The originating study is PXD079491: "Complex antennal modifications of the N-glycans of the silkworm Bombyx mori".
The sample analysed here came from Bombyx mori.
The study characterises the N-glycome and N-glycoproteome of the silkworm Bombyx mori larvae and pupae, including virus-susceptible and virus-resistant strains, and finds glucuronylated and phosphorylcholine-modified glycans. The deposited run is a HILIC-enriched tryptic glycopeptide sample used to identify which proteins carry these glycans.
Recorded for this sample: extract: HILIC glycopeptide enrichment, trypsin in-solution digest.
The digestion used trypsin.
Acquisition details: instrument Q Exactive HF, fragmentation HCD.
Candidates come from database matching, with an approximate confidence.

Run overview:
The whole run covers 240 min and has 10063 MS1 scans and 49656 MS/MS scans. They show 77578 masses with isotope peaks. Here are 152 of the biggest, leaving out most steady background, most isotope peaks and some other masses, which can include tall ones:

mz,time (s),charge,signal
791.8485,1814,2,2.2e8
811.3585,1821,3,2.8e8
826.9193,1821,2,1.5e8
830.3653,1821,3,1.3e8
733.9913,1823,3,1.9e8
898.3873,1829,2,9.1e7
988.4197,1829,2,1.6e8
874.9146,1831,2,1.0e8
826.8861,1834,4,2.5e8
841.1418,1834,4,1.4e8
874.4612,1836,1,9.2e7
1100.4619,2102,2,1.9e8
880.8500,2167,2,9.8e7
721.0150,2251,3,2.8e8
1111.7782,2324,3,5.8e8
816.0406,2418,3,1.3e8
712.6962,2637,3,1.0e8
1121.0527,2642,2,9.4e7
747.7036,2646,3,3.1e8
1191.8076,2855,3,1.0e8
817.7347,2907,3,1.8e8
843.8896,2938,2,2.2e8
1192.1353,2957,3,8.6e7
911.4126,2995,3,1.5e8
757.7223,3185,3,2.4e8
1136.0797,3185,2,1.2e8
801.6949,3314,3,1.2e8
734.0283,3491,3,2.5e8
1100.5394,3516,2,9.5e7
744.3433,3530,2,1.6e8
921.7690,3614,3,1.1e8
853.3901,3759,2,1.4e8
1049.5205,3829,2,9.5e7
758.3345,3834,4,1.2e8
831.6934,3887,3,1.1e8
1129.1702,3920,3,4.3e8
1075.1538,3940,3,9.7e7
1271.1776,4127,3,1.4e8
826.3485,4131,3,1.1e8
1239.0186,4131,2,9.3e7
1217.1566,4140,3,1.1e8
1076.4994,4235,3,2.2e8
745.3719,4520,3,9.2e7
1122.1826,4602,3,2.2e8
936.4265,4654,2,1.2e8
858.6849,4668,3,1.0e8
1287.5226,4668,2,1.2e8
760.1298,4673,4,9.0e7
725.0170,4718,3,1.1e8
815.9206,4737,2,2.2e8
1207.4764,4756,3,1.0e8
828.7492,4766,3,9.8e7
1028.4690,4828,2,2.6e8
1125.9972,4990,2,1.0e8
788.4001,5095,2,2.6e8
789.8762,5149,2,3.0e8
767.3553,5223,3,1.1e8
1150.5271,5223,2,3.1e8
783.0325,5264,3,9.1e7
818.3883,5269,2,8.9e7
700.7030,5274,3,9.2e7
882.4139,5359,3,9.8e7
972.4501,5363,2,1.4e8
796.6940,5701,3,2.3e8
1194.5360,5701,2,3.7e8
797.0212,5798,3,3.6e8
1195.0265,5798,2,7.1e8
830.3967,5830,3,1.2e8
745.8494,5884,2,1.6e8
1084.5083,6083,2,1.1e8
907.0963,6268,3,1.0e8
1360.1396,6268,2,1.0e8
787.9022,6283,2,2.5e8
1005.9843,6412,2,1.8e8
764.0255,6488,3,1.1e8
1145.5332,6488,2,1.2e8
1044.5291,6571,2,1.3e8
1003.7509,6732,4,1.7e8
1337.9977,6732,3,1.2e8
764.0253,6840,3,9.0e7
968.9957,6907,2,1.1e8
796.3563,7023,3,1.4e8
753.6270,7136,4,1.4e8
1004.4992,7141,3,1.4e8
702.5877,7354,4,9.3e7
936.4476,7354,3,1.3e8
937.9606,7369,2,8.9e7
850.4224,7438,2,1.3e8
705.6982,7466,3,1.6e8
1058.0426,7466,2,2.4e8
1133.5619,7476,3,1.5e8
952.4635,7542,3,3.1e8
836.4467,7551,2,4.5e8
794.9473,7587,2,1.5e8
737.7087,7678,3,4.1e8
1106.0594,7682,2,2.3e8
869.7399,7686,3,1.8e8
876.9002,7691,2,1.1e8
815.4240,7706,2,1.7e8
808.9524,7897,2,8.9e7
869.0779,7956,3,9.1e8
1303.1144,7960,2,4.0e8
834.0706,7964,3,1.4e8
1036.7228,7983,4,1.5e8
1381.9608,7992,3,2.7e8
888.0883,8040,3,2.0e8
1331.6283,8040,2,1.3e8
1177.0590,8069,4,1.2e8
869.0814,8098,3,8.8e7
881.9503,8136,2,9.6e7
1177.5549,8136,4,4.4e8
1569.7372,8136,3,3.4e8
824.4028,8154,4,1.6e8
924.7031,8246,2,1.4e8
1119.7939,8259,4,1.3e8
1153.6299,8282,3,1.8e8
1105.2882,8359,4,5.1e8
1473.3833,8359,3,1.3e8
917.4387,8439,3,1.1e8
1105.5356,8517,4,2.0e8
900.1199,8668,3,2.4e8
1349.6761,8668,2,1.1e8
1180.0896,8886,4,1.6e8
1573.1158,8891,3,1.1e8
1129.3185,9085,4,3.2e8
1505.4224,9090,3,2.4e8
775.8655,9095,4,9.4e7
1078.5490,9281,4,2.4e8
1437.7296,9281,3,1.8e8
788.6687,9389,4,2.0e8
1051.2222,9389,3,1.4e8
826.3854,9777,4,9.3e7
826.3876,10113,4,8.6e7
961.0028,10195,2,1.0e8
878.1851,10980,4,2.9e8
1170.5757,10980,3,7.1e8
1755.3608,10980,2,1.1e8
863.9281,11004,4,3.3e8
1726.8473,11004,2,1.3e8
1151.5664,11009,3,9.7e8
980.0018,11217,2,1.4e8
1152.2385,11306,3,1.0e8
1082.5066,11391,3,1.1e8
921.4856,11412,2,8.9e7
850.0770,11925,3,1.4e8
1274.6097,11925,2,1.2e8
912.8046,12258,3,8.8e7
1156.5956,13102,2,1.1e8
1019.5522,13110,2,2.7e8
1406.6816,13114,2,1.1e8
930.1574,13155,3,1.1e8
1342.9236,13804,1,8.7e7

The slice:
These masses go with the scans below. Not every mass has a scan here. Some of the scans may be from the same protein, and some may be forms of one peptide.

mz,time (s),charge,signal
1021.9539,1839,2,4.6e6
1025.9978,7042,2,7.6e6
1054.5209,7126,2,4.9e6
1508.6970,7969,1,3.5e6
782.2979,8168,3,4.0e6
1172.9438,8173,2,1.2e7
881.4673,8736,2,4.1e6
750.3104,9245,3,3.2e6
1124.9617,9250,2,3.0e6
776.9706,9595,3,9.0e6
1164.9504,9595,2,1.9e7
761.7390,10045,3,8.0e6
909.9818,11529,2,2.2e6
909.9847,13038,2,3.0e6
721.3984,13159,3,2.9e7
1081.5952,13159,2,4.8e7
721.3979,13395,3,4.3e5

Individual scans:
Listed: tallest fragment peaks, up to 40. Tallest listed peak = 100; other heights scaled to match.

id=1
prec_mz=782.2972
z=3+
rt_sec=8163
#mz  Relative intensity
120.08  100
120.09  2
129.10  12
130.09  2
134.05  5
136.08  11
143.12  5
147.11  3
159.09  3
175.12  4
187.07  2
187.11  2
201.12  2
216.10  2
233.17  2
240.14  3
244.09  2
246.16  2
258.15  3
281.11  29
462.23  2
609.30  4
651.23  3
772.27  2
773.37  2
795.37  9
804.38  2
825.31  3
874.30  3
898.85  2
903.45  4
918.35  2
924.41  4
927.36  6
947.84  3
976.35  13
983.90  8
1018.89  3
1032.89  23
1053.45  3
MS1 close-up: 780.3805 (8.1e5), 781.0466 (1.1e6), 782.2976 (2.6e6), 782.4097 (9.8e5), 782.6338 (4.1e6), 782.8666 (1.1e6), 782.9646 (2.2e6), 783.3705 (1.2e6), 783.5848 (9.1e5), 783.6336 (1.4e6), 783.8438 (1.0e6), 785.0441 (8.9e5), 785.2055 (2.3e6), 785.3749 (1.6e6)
Peak labels:
mz,ion
134.05,y1
281.11,y2
258.15,b2
773.37,b6
772.27,b12++
874.30,b14++
947.84,b15++
976.35,b16++
1032.89,b17++
240.14,b2-H2O
825.31,b14-H3PO4++
898.85,b15-H3PO4++
927.36,b16-H3PO4++
983.90,b17-H3PO4++
120.08,imm F
Top hit: KEEKEEEES[Phospho]DDDM[Oxidation]GFGLFD
P(correct): 0.80
Source protein: 60S acidic ribosomal protein P0 (RpP0, Q5UAU1), if the peptide is right

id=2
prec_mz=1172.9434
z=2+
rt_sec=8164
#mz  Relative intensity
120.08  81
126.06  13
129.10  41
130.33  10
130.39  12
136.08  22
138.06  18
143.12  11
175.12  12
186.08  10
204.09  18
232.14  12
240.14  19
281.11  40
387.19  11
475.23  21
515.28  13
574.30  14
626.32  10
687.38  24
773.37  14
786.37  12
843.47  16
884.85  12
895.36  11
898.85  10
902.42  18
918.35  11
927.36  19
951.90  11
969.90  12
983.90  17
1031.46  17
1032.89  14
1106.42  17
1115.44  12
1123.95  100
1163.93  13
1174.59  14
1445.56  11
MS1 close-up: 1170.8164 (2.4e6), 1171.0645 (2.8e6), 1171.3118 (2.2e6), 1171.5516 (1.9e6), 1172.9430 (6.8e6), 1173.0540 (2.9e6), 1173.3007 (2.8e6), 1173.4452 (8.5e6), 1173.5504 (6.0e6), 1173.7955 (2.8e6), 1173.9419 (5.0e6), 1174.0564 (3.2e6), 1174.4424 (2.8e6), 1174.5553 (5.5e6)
Peak labels:
mz,ion
281.11,y2
387.19,b3
515.28,b4
773.37,b6
902.42,b7
1031.46,b8
1032.89,b17++
1106.42,b18++
240.14,b2-H2O
626.32,b5-H2O
1445.56,b12-H3PO4
898.85,b15-H3PO4++
927.36,b16-H3PO4++
983.90,b17-H3PO4++
1123.95,prec-H3PO4++
1163.93,prec-H2O++
120.08,imm F
Top hit: KEEKEEEES[Phospho]DDDM[Oxidation]GFGLFD
P(correct): 0.90
Source protein: 60S acidic ribosomal protein P0 (RpP0, Q5UAU1)

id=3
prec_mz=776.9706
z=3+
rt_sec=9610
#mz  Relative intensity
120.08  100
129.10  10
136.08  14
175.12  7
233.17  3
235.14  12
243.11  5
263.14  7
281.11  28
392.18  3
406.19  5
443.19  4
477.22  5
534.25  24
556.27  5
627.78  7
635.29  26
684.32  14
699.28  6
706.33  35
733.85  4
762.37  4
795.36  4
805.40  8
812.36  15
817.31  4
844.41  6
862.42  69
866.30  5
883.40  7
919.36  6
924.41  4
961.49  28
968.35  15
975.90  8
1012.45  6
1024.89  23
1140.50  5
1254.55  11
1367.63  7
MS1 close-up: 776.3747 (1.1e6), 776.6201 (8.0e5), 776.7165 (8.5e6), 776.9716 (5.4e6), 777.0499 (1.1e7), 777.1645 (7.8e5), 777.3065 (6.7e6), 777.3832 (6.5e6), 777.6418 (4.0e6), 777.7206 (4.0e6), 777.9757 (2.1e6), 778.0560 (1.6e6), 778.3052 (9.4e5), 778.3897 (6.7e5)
Peak labels:
mz,ion
281.11,y2
866.30,b14++
968.35,b16++
1024.89,b17++
443.19,b7-NH3++
817.31,b14-H3PO4++
919.36,b16-H3PO4++
975.90,b17-H3PO4++
120.08,imm F
Top hit: KEEKEEEES[Phospho]DDDMGFGLFD
P(correct): 0.50
Source protein: 60S acidic ribosomal protein P0 (RpP0, Q5UAU1), if the peptide is right

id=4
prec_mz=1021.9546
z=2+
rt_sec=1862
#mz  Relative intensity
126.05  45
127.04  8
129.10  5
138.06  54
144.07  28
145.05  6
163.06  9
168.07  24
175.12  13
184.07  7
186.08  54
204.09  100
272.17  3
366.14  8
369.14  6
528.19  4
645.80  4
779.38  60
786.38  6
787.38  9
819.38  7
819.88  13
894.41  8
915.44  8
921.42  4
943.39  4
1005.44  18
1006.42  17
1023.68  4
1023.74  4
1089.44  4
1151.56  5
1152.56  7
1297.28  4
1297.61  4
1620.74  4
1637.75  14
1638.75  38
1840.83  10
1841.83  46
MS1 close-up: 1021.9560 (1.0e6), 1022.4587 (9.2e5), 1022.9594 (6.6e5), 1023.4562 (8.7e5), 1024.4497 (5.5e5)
Peak labels: no assignments
Top hit: none found

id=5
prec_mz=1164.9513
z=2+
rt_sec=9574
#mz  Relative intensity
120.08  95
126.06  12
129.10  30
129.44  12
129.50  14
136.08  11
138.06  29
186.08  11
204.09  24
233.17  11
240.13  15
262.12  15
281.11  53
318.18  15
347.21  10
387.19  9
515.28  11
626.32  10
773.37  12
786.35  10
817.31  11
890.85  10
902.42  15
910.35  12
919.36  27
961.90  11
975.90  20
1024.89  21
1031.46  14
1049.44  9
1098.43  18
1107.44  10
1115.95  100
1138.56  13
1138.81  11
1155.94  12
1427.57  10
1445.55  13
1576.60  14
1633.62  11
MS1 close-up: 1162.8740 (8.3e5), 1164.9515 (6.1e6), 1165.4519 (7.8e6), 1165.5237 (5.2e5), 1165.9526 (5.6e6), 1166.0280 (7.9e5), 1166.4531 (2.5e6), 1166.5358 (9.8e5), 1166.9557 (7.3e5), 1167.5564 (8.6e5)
Against scan 2, this peptide measures about 15.98 Da lighter. Recurring here: scan 2's b3, b4, b6, b7, b8 and y2. Moved by the same mass, divided by the ion's charge: scan 2's b17++ to 1024.89, b18++ to 1098.43.
Peak labels:
mz,ion
281.11,y2
786.35,y7
387.19,b3
515.28,b4
773.37,b6
902.42,b7
1031.46,b8
1024.89,b17++
1098.43,b18++
240.13,b2-H2O
626.32,b5-H2O
1445.55,b12-H3PO4
1576.60,b13-H3PO4
1633.62,b14-H3PO4
817.31,b14-H3PO4++
890.85,b15-H3PO4++
919.36,b16-H3PO4++
975.90,b17-H3PO4++
1049.44,b18-H3PO4++
1115.95,prec-H3PO4++
1155.94,prec-H2O++
262.12,int(GFG)
318.18,int(FGL)
120.08,imm F
Top hit: KEEKEEEES[Phospho]DDDMGFGLFD
P(correct): 0.90
Source protein: 60S acidic ribosomal protein P0 (RpP0, Q5UAU1)

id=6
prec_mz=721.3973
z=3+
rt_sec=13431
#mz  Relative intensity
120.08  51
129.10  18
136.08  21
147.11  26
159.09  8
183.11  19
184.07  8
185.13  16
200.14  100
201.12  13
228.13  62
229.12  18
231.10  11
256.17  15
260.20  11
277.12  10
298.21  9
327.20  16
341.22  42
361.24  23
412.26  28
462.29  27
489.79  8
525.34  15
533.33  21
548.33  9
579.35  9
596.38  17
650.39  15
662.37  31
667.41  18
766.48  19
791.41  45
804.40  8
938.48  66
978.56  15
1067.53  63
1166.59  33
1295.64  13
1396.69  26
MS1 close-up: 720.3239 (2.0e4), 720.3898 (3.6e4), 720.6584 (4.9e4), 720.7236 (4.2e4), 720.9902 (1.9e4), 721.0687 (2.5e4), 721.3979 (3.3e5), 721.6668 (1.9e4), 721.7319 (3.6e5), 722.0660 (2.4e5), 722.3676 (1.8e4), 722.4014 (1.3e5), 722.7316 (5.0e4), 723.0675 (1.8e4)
Peak labels:
mz,ion
147.11,y1
260.20,y2
361.24,y3
462.29,y4
533.33,y5
662.37,y6
791.41,y7
938.48,y8
1067.53,y9
1166.59,y10
1295.64,y11
1396.69,y12
228.13,b2
341.22,b3
412.26,b4
525.34,b5
596.38,b6
667.41,b7
766.48,b8
129.10,y1-H2O
579.35,b6-NH3
650.39,b7-NH3
978.56,b10-H2O
200.14,a2
183.11,int(VT-H2O)
185.13,int(LA)
201.12,int(VT)
229.12,int(EV)
231.10,int(TE)
256.17,int(AIA)
277.12,int(EF)
298.21,int(LLA)
327.20,int(AIAA)
120.08,imm F
Top hit: NLLAIAAVTEVEFEEATTIK
P(correct): 0.99
Source protein: 60S acidic ribosomal protein P0 (RpP0, Q5UAU1)

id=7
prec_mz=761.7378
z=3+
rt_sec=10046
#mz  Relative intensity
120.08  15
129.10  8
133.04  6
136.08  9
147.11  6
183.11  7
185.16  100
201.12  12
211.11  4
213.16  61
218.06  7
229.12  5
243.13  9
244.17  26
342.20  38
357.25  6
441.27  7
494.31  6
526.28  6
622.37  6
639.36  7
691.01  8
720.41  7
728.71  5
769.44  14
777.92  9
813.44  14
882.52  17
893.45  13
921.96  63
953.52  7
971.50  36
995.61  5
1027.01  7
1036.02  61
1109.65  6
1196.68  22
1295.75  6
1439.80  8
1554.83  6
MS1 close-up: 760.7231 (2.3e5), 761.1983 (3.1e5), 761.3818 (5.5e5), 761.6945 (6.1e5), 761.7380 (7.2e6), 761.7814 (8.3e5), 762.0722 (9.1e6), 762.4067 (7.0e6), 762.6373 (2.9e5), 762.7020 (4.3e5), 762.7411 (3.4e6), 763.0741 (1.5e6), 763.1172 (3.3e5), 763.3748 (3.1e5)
Peak labels:
mz,ion
147.11,y1
244.17,y2
357.25,y3
494.31,y4
622.37,y5
769.44,y6
882.52,y7
995.61,y8
1109.65,y9
1196.68,y10
1295.75,y11
1439.80,y13
720.41,y13++
1554.83,y14
777.92,y14++
813.44,y15++
893.45,y16++
921.96,y17++
971.50,y18++
1036.02,y19++
691.01,y19+++
728.71,y20+++
213.16,b2
342.20,b3
441.27,b4
129.10,y1-H2O
1027.01,y19-H2O++
185.16,a2
201.12,int(EV-CO)
211.11,int(EV-H2O)
218.06,int(GC[Carbamidomethyl])
229.12,int(EV)
243.13,int(IE)
526.28,int(LFQH)
120.08,imm F
133.04,imm C(cam)
Top hit: VIEVGC[Carbamidomethyl]ADGSVSNILFQHLPK
P(correct): 0.99
Source protein: Methyltransferase domain-containing protein (A0A8R2LZU0)

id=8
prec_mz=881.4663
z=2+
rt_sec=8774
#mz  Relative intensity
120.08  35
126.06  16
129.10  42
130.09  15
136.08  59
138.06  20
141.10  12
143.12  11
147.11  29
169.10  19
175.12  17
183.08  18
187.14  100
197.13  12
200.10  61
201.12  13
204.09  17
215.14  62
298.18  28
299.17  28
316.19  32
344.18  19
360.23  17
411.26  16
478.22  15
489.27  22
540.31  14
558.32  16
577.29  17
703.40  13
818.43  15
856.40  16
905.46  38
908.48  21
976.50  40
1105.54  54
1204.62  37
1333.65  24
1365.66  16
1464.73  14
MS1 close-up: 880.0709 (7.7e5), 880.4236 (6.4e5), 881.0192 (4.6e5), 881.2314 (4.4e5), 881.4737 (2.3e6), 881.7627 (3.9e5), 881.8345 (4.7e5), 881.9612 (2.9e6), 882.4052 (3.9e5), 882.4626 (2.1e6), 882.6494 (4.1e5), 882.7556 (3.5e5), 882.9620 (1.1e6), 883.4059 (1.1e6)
Peak labels:
mz,ion
147.11,y1
360.23,y3
489.27,y4
703.40,y6
818.43,y7
905.46,y8
976.50,y9
1105.54,y10
1204.62,y11
1333.65,y12
215.14,b2
316.19,b3
558.32,b5
129.10,y1-H2O
130.09,y1-NH3
197.13,b2-H2O
298.18,b3-H2O
411.26,b4-H2O
540.31,b5-H2O
187.14,a2
344.18,int(TLE)
Top hit: TITLEVEASDTIENVK
P(correct): 0.99
Source protein: Ubiquitin-like domain-containing protein (A0A8R2AVE6)

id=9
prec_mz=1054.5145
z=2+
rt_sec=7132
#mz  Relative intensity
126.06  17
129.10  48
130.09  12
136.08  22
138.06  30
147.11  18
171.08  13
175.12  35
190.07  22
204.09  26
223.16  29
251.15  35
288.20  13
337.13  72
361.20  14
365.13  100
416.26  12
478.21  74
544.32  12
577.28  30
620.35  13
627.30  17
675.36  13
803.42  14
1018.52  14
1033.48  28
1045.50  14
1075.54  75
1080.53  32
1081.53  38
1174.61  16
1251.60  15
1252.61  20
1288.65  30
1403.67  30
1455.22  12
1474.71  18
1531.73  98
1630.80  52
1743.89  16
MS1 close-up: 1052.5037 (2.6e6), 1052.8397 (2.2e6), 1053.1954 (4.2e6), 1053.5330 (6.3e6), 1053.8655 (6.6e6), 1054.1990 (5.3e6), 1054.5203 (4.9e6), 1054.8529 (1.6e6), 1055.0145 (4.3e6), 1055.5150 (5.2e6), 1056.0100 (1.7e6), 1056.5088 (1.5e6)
Peak labels:
mz,ion
175.12,y1
288.20,y2
416.26,y3
544.32,y4
675.36,y5
803.42,y6
1018.52,y8
1075.54,y9
1174.61,y10
1288.65,y11
1403.67,y12
1474.71,y13
1531.73,y14
1630.80,y15
1743.89,y16
365.13,b2
478.21,b3
577.28,b4
1033.48,b9
190.07,a1
337.13,a2
1045.50,prec-H2O++
Top hit: [Carbamidomethyl]-C[Carbamidomethyl]FIVGADNVGSQQMQQIR
P(correct): 0.70
Source protein: 60S acidic ribosomal protein P0 (RpP0, Q5UAU1), if the peptide is right

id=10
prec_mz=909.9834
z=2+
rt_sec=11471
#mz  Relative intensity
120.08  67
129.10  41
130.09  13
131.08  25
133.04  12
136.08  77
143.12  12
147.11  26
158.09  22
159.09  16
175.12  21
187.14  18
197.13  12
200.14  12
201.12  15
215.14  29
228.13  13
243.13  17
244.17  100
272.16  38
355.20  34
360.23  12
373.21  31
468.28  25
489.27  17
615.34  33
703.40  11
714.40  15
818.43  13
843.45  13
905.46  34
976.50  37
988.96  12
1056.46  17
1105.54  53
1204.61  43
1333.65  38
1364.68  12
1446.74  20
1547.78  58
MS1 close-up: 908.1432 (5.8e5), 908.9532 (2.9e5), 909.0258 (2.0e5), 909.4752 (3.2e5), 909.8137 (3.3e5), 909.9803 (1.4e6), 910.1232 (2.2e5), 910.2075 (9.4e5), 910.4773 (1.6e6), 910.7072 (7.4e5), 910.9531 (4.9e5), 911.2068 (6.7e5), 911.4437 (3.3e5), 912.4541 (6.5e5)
Peak labels: no assignments
Top hit: not identified

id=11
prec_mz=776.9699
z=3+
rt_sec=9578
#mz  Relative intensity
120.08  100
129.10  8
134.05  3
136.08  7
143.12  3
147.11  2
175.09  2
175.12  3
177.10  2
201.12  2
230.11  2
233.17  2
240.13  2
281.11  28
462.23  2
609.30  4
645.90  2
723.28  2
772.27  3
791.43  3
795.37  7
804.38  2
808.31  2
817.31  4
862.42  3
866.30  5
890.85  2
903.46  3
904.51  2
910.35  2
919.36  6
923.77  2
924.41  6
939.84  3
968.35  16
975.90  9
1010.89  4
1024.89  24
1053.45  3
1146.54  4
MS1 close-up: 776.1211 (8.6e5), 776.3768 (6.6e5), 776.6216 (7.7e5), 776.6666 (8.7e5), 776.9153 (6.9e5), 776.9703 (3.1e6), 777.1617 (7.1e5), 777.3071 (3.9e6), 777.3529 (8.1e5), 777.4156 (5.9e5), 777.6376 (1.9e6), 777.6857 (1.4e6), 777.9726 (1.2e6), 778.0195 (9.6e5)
Peak labels:
mz,ion
134.05,y1
281.11,y2
772.27,b12++
866.30,b14++
939.84,b15++
968.35,b16++
1024.89,b17++
240.13,b2-H2O
723.28,b12-H3PO4++
817.31,b14-H3PO4++
890.85,b15-H3PO4++
919.36,b16-H3PO4++
975.90,b17-H3PO4++
120.08,imm F
Top hit: KEEKEEEES[Phospho]DDDMGFGLFD
P(correct): 0.80
Source protein: 60S acidic ribosomal protein P0 (RpP0, Q5UAU1), if the peptide is right

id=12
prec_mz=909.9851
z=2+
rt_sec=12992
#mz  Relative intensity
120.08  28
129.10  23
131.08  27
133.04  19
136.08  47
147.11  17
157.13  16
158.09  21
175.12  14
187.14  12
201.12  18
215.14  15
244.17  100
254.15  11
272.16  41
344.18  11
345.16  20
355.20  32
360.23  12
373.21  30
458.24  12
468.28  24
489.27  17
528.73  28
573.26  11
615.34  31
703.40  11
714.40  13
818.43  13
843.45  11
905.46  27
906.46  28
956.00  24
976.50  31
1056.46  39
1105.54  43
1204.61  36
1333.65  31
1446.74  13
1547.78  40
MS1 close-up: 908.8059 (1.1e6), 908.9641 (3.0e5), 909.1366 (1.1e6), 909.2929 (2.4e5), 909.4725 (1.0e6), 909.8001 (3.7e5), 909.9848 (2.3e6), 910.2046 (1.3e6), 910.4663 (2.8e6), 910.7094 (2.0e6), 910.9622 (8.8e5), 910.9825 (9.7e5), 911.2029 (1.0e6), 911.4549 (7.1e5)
Peak labels:
mz,ion
147.11,y1
360.23,y3
489.27,y4
703.40,y6
818.43,y7
905.46,y8
976.50,y9
1105.54,y10
1204.61,y11
1333.65,y12
1446.74,y13
1547.78,y14
272.16,b2
373.21,b3
615.34,b5
714.40,b6
843.45,b7
129.10,y1-H2O
254.15,b2-H2O
355.20,b3-H2O
468.28,b4-H2O
131.08,a1
244.17,a2
187.14,int(IT-CO)
215.14,int(IT)
344.18,int(TLE)
906.46,y8 13C
Top hit: [Carbamidomethyl]-TITLEVEASDTIENVK
P(correct): 0.40
Source protein: Ubiquitin-like domain-containing protein (A0A8R2AVE6), if the peptide is right

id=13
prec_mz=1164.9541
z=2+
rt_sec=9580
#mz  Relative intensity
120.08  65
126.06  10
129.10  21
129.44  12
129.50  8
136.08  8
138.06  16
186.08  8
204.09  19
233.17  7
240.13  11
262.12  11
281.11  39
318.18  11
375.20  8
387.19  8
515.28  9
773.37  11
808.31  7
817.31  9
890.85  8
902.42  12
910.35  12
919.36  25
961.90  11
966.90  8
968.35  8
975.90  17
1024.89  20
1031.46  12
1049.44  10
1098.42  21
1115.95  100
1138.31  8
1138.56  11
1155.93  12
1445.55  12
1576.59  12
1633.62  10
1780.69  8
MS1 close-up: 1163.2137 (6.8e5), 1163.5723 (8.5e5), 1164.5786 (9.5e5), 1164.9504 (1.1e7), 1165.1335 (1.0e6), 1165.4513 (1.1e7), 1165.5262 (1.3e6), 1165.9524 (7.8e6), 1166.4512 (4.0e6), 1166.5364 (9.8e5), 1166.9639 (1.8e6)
The same precursor as scan 5 and at about the same time. Recurring here: scan 5's b3, b4, b6, b7, b8, b17++, b18++ and y2.
Peak labels:
mz,ion
281.11,y2
387.19,b3
515.28,b4
773.37,b6
902.42,b7
1031.46,b8
968.35,b16++
1024.89,b17++
1098.42,b18++
240.13,b2-H2O
1445.55,b12-H3PO4
1576.59,b13-H3PO4
1633.62,b14-H3PO4
817.31,b14-H3PO4++
1780.69,b15-H3PO4
890.85,b15-H3PO4++
919.36,b16-H3PO4++
975.90,b17-H3PO4++
1049.44,b18-H3PO4++
1115.95,prec-H3PO4++
1155.93,prec-H2O++
262.12,int(GFG)
318.18,int(FGL)
375.20,int(GFGL)
120.08,imm F
Top hit: KEEKEEEES[Phospho]DDDMGFGLFD
P(correct): 0.90
Source protein: 60S acidic ribosomal protein P0 (RpP0, Q5UAU1)

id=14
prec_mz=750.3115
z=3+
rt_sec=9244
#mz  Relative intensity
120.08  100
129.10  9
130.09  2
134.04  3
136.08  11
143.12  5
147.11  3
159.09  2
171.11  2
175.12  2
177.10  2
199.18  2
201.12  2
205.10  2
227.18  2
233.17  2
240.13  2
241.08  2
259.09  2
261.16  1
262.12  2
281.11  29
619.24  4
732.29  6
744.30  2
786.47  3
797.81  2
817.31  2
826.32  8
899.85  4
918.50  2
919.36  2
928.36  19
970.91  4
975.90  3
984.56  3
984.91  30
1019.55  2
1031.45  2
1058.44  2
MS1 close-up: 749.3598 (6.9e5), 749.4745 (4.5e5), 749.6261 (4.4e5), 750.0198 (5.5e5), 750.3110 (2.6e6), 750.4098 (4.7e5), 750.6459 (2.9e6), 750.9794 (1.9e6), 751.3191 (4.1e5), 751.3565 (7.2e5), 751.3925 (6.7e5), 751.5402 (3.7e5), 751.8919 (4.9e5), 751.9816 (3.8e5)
Against scan 5, this peptide measures about 79.98 Da lighter. Shared peaks include scan 5's b8 and y2. Moved by the same mass, divided by the ion's charge: that scan's b17++ to 984.91, b18++ to 1058.44.
Peak labels:
mz,ion
134.04,y1
281.11,y2
1031.45,b8
732.29,b12++
797.81,b13++
826.32,b14++
899.85,b15++
928.36,b16++
984.91,b17++
1058.44,b18++
240.13,b2-H2O
817.31,b14-H2O++
919.36,b16-H2O++
975.90,b17-H2O++
744.30,prec-H2O+++
143.12,int(GL-CO)
171.11,int(GL)
177.10,int(GF-CO)
205.10,int(GF)
233.17,int(LF-CO)
241.08,int(EE-H2O)
259.09,int(EE)
261.16,int(LF)
262.12,int(GFG)
120.08,imm F
Top hit: KEEKEEEESDDDMGFGLFD
P(correct): 0.90
Source protein: 60S acidic ribosomal protein P0 (RpP0, Q5UAU1)

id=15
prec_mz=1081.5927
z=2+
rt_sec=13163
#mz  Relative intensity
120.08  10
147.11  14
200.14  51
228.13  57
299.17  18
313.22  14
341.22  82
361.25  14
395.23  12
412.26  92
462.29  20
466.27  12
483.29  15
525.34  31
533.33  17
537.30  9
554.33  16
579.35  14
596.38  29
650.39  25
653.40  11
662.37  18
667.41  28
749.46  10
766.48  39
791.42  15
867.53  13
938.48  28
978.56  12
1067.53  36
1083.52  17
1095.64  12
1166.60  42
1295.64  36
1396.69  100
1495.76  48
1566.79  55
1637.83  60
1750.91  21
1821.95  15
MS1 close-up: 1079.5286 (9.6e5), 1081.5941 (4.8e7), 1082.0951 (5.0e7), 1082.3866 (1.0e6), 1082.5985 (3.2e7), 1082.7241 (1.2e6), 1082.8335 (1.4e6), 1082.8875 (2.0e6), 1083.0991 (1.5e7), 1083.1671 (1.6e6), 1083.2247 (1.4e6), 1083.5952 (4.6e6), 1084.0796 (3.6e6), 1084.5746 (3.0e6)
The same neutral mass as scan 6, at another charge, but 4 min earlier. Recurring here: that scan's y5, y6, y7, y8, y9, y10, y11 and y12.
Peak labels:
mz,ion
147.11,y1
361.25,y3
462.29,y4
533.33,y5
662.37,y6
791.42,y7
938.48,y8
1067.53,y9
1166.60,y10
1295.64,y11
1396.69,y12
1495.76,y13
1566.79,y14
1637.83,y15
1750.91,y16
1821.95,y17
228.13,b2
341.22,b3
412.26,b4
525.34,b5
596.38,b6
667.41,b7
766.48,b8
867.53,b9
1095.64,b11
395.23,b4-NH3
579.35,b6-NH3
650.39,b7-NH3
749.46,b8-NH3
978.56,b10-H2O
200.14,a2
313.22,a3
120.08,imm F
Top hit: NLLAIAAVTEVEFEEATTIK
P(correct): 0.99
Source protein: 60S acidic ribosomal protein P0 (RpP0, Q5UAU1)

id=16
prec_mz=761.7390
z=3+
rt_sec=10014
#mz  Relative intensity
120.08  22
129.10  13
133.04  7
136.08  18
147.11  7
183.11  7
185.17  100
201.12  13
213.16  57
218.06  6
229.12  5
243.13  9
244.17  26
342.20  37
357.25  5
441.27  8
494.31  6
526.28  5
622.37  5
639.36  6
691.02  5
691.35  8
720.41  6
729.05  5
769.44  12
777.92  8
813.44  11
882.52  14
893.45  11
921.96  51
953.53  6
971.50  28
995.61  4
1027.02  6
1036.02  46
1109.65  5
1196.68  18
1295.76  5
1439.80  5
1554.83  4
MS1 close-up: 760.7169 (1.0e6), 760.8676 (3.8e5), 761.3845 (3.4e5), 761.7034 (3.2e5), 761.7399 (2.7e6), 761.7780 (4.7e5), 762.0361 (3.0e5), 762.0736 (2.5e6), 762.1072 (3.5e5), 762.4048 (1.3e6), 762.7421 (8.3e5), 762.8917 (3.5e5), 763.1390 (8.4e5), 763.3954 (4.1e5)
The same precursor as scan 7. The peaks in common include scan 7's y14, y14++, y15++, y16++, y17++, y18++, y19++ and y19+++.
Peak labels:
mz,ion
147.11,y1
244.17,y2
357.25,y3
494.31,y4
622.37,y5
769.44,y6
882.52,y7
995.61,y8
1109.65,y9
1196.68,y10
1295.76,y11
1439.80,y13
720.41,y13++
1554.83,y14
777.92,y14++
813.44,y15++
893.45,y16++
921.96,y17++
971.50,y18++
1036.02,y19++
691.02,y19+++
213.16,b2
342.20,b3
441.27,b4
129.10,y1-H2O
1027.02,y19-H2O++
185.17,a2
201.12,int(EV-CO)
218.06,int(GC[Carbamidomethyl])
229.12,int(EV)
243.13,int(IE)
526.28,int(LFQH)
120.08,imm F
133.04,imm C(cam)
691.35,y19+++ 13C
Top hit: VIEVGC[Carbamidomethyl]ADGSVSNILFQHLPK
P(correct): 0.99
Source protein: Methyltransferase domain-containing protein (A0A8R2LZU0)

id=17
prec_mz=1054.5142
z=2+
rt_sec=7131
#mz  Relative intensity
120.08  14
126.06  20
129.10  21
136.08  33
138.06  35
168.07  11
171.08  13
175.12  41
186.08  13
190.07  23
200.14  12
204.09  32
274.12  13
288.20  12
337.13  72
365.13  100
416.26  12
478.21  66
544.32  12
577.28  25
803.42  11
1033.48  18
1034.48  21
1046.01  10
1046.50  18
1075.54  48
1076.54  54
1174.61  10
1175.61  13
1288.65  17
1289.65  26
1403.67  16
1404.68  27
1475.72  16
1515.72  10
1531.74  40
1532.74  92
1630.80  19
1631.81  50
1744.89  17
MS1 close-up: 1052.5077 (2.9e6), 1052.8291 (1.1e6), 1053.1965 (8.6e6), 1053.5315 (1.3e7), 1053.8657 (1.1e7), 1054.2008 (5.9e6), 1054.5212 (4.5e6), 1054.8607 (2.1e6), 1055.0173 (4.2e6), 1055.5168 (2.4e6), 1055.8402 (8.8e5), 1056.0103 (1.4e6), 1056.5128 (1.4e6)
Peak labels:
mz,ion
175.12,y1
288.20,y2
416.26,y3
544.32,y4
803.42,y6
1075.54,y9
1174.61,y10
1288.65,y11
1403.67,y12
1531.74,y14
1630.80,y15
365.13,b2
478.21,b3
577.28,b4
1033.48,b9
190.07,a1
337.13,a2
120.08,imm F
1034.48,b9 13C
1076.54,y9 13C
1175.61,y10 13C
1289.65,y11 13C
1404.68,y12 13C
Top hit: [Carbamidomethyl]-C[Carbamidomethyl]FIVGADNVGSQQMQQIR
P(correct): 0.70
Source protein: 60S acidic ribosomal protein P0 (RpP0, Q5UAU1), if the peptide is right

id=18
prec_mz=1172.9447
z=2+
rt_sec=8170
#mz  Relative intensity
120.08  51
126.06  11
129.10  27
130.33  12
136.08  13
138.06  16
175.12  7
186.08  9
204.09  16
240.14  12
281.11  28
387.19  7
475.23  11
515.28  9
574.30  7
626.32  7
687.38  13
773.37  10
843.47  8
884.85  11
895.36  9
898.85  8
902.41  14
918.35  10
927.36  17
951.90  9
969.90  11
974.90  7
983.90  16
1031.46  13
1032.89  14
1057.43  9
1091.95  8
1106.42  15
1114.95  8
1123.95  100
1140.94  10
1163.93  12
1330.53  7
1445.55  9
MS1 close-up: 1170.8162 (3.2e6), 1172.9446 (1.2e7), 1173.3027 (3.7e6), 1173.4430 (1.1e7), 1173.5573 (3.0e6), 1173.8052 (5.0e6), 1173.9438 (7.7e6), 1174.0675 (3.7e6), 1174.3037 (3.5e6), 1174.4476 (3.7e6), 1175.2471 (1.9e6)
The same precursor as scan 2 and at about the same time. The peaks in common include scan 2's b3, b4, b6, b7, b8, b17++, b18++ and y2.
Peak labels:
mz,ion
281.11,y2
387.19,b3
515.28,b4
773.37,b6
902.41,b7
1031.46,b8
1032.89,b17++
1106.42,b18++
240.14,b2-H2O
626.32,b5-H2O
1330.53,b11-H3PO4
1445.55,b12-H3PO4
898.85,b15-H3PO4++
927.36,b16-H3PO4++
983.90,b17-H3PO4++
1057.43,b18-H3PO4++
1123.95,prec-H3PO4++
1140.94,prec-CH4SO++
1163.93,prec-H2O++
120.08,imm F
Top hit: KEEKEEEES[Phospho]DDDM[Oxidation]GFGLFD
P(correct): 0.95
Source protein: 60S acidic ribosomal protein P0 (RpP0, Q5UAU1)

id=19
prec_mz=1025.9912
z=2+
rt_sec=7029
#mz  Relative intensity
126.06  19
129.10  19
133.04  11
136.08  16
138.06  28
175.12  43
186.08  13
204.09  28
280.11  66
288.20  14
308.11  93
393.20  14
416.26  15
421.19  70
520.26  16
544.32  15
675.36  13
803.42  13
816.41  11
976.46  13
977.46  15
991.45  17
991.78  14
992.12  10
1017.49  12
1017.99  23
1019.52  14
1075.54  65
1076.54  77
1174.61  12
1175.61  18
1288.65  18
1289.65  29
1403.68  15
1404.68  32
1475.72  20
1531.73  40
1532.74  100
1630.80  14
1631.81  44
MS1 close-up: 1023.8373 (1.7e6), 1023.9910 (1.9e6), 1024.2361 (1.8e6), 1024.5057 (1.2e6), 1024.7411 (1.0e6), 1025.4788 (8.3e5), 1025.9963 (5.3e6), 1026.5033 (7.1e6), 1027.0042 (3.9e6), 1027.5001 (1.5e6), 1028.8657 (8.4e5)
Peak labels:
mz,ion
175.12,y1
288.20,y2
416.26,y3
544.32,y4
675.36,y5
803.42,y6
1075.54,y9
1174.61,y10
1288.65,y11
1403.68,y12
1531.73,y14
1630.80,y15
308.11,b2
421.19,b3
520.26,b4
976.46,b9
133.04,a1
280.11,a2
393.20,a3
1017.49,prec-NH3++
977.46,b9 13C
1017.99,prec-NH3++ 13C
1076.54,y9 13C
Top hit: C[Carbamidomethyl]FIVGADNVGSQQMQQIR
P(correct): 0.99
Source protein: 60S acidic ribosomal protein P0 (RpP0, Q5UAU1)

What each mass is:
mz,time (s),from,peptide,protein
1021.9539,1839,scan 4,unlabelled,-
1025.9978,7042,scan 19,C[Carbamidomethyl]FIVGADNVGSQQMQQIR,RpP0
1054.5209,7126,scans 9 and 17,[Carbamidomethyl]-C[Carbamidomethyl]FIVGADNVGSQQMQQIR (uncertain),"RpP0, if the peptide is right"
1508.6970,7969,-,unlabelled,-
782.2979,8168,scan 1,KEEKEEEES[Phospho]DDDM[Oxidation]GFGLFD (uncertain),"RpP0, if the peptide is right"
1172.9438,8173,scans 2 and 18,KEEKEEEES[Phospho]DDDM[Oxidation]GFGLFD,RpP0
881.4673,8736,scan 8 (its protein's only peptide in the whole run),TITLEVEASDTIENVK,Ubiquitin-like domain-containing protein (A0A8R2AVE6) (rests on one peptide)
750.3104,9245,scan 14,KEEKEEEESDDDMGFGLFD,RpP0
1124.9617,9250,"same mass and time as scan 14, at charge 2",KEEKEEEESDDDMGFGLFD,RpP0
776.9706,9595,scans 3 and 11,KEEKEEEES[Phospho]DDDMGFGLFD (uncertain),"RpP0, if the peptide is right"
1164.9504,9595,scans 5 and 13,KEEKEEEES[Phospho]DDDMGFGLFD,RpP0
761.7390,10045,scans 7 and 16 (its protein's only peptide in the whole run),VIEVGC[Carbamidomethyl]ADGSVSNILFQHLPK,Methyltransferase domain-containing protein (A0A8R2LZU0) (rests on one peptide)
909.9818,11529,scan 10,unlabelled,-
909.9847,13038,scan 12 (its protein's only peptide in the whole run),[Carbamidomethyl]-TITLEVEASDTIENVK (only a guess),"Ubiquitin-like domain-containing protein (A0A8R2AVE6), if the peptide is right (rests on one peptide)"
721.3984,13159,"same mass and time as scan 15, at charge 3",NLLAIAAVTEVEFEEATTIK,RpP0
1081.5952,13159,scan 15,NLLAIAAVTEVEFEEATTIK,RpP0
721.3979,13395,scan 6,NLLAIAAVTEVEFEEATTIK,RpP0

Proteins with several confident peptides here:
- Scans 2, 5, 6, 13, 14, 15, 18 and 19: 3 peptides of 60S acidic ribosomal protein P0 (RpP0, Q5UAU1). These scans cover residues 27-44, 247-266 and 298-316 of its 316 residues. Scans 1, 3, 9, 11 and 17 may belong here too.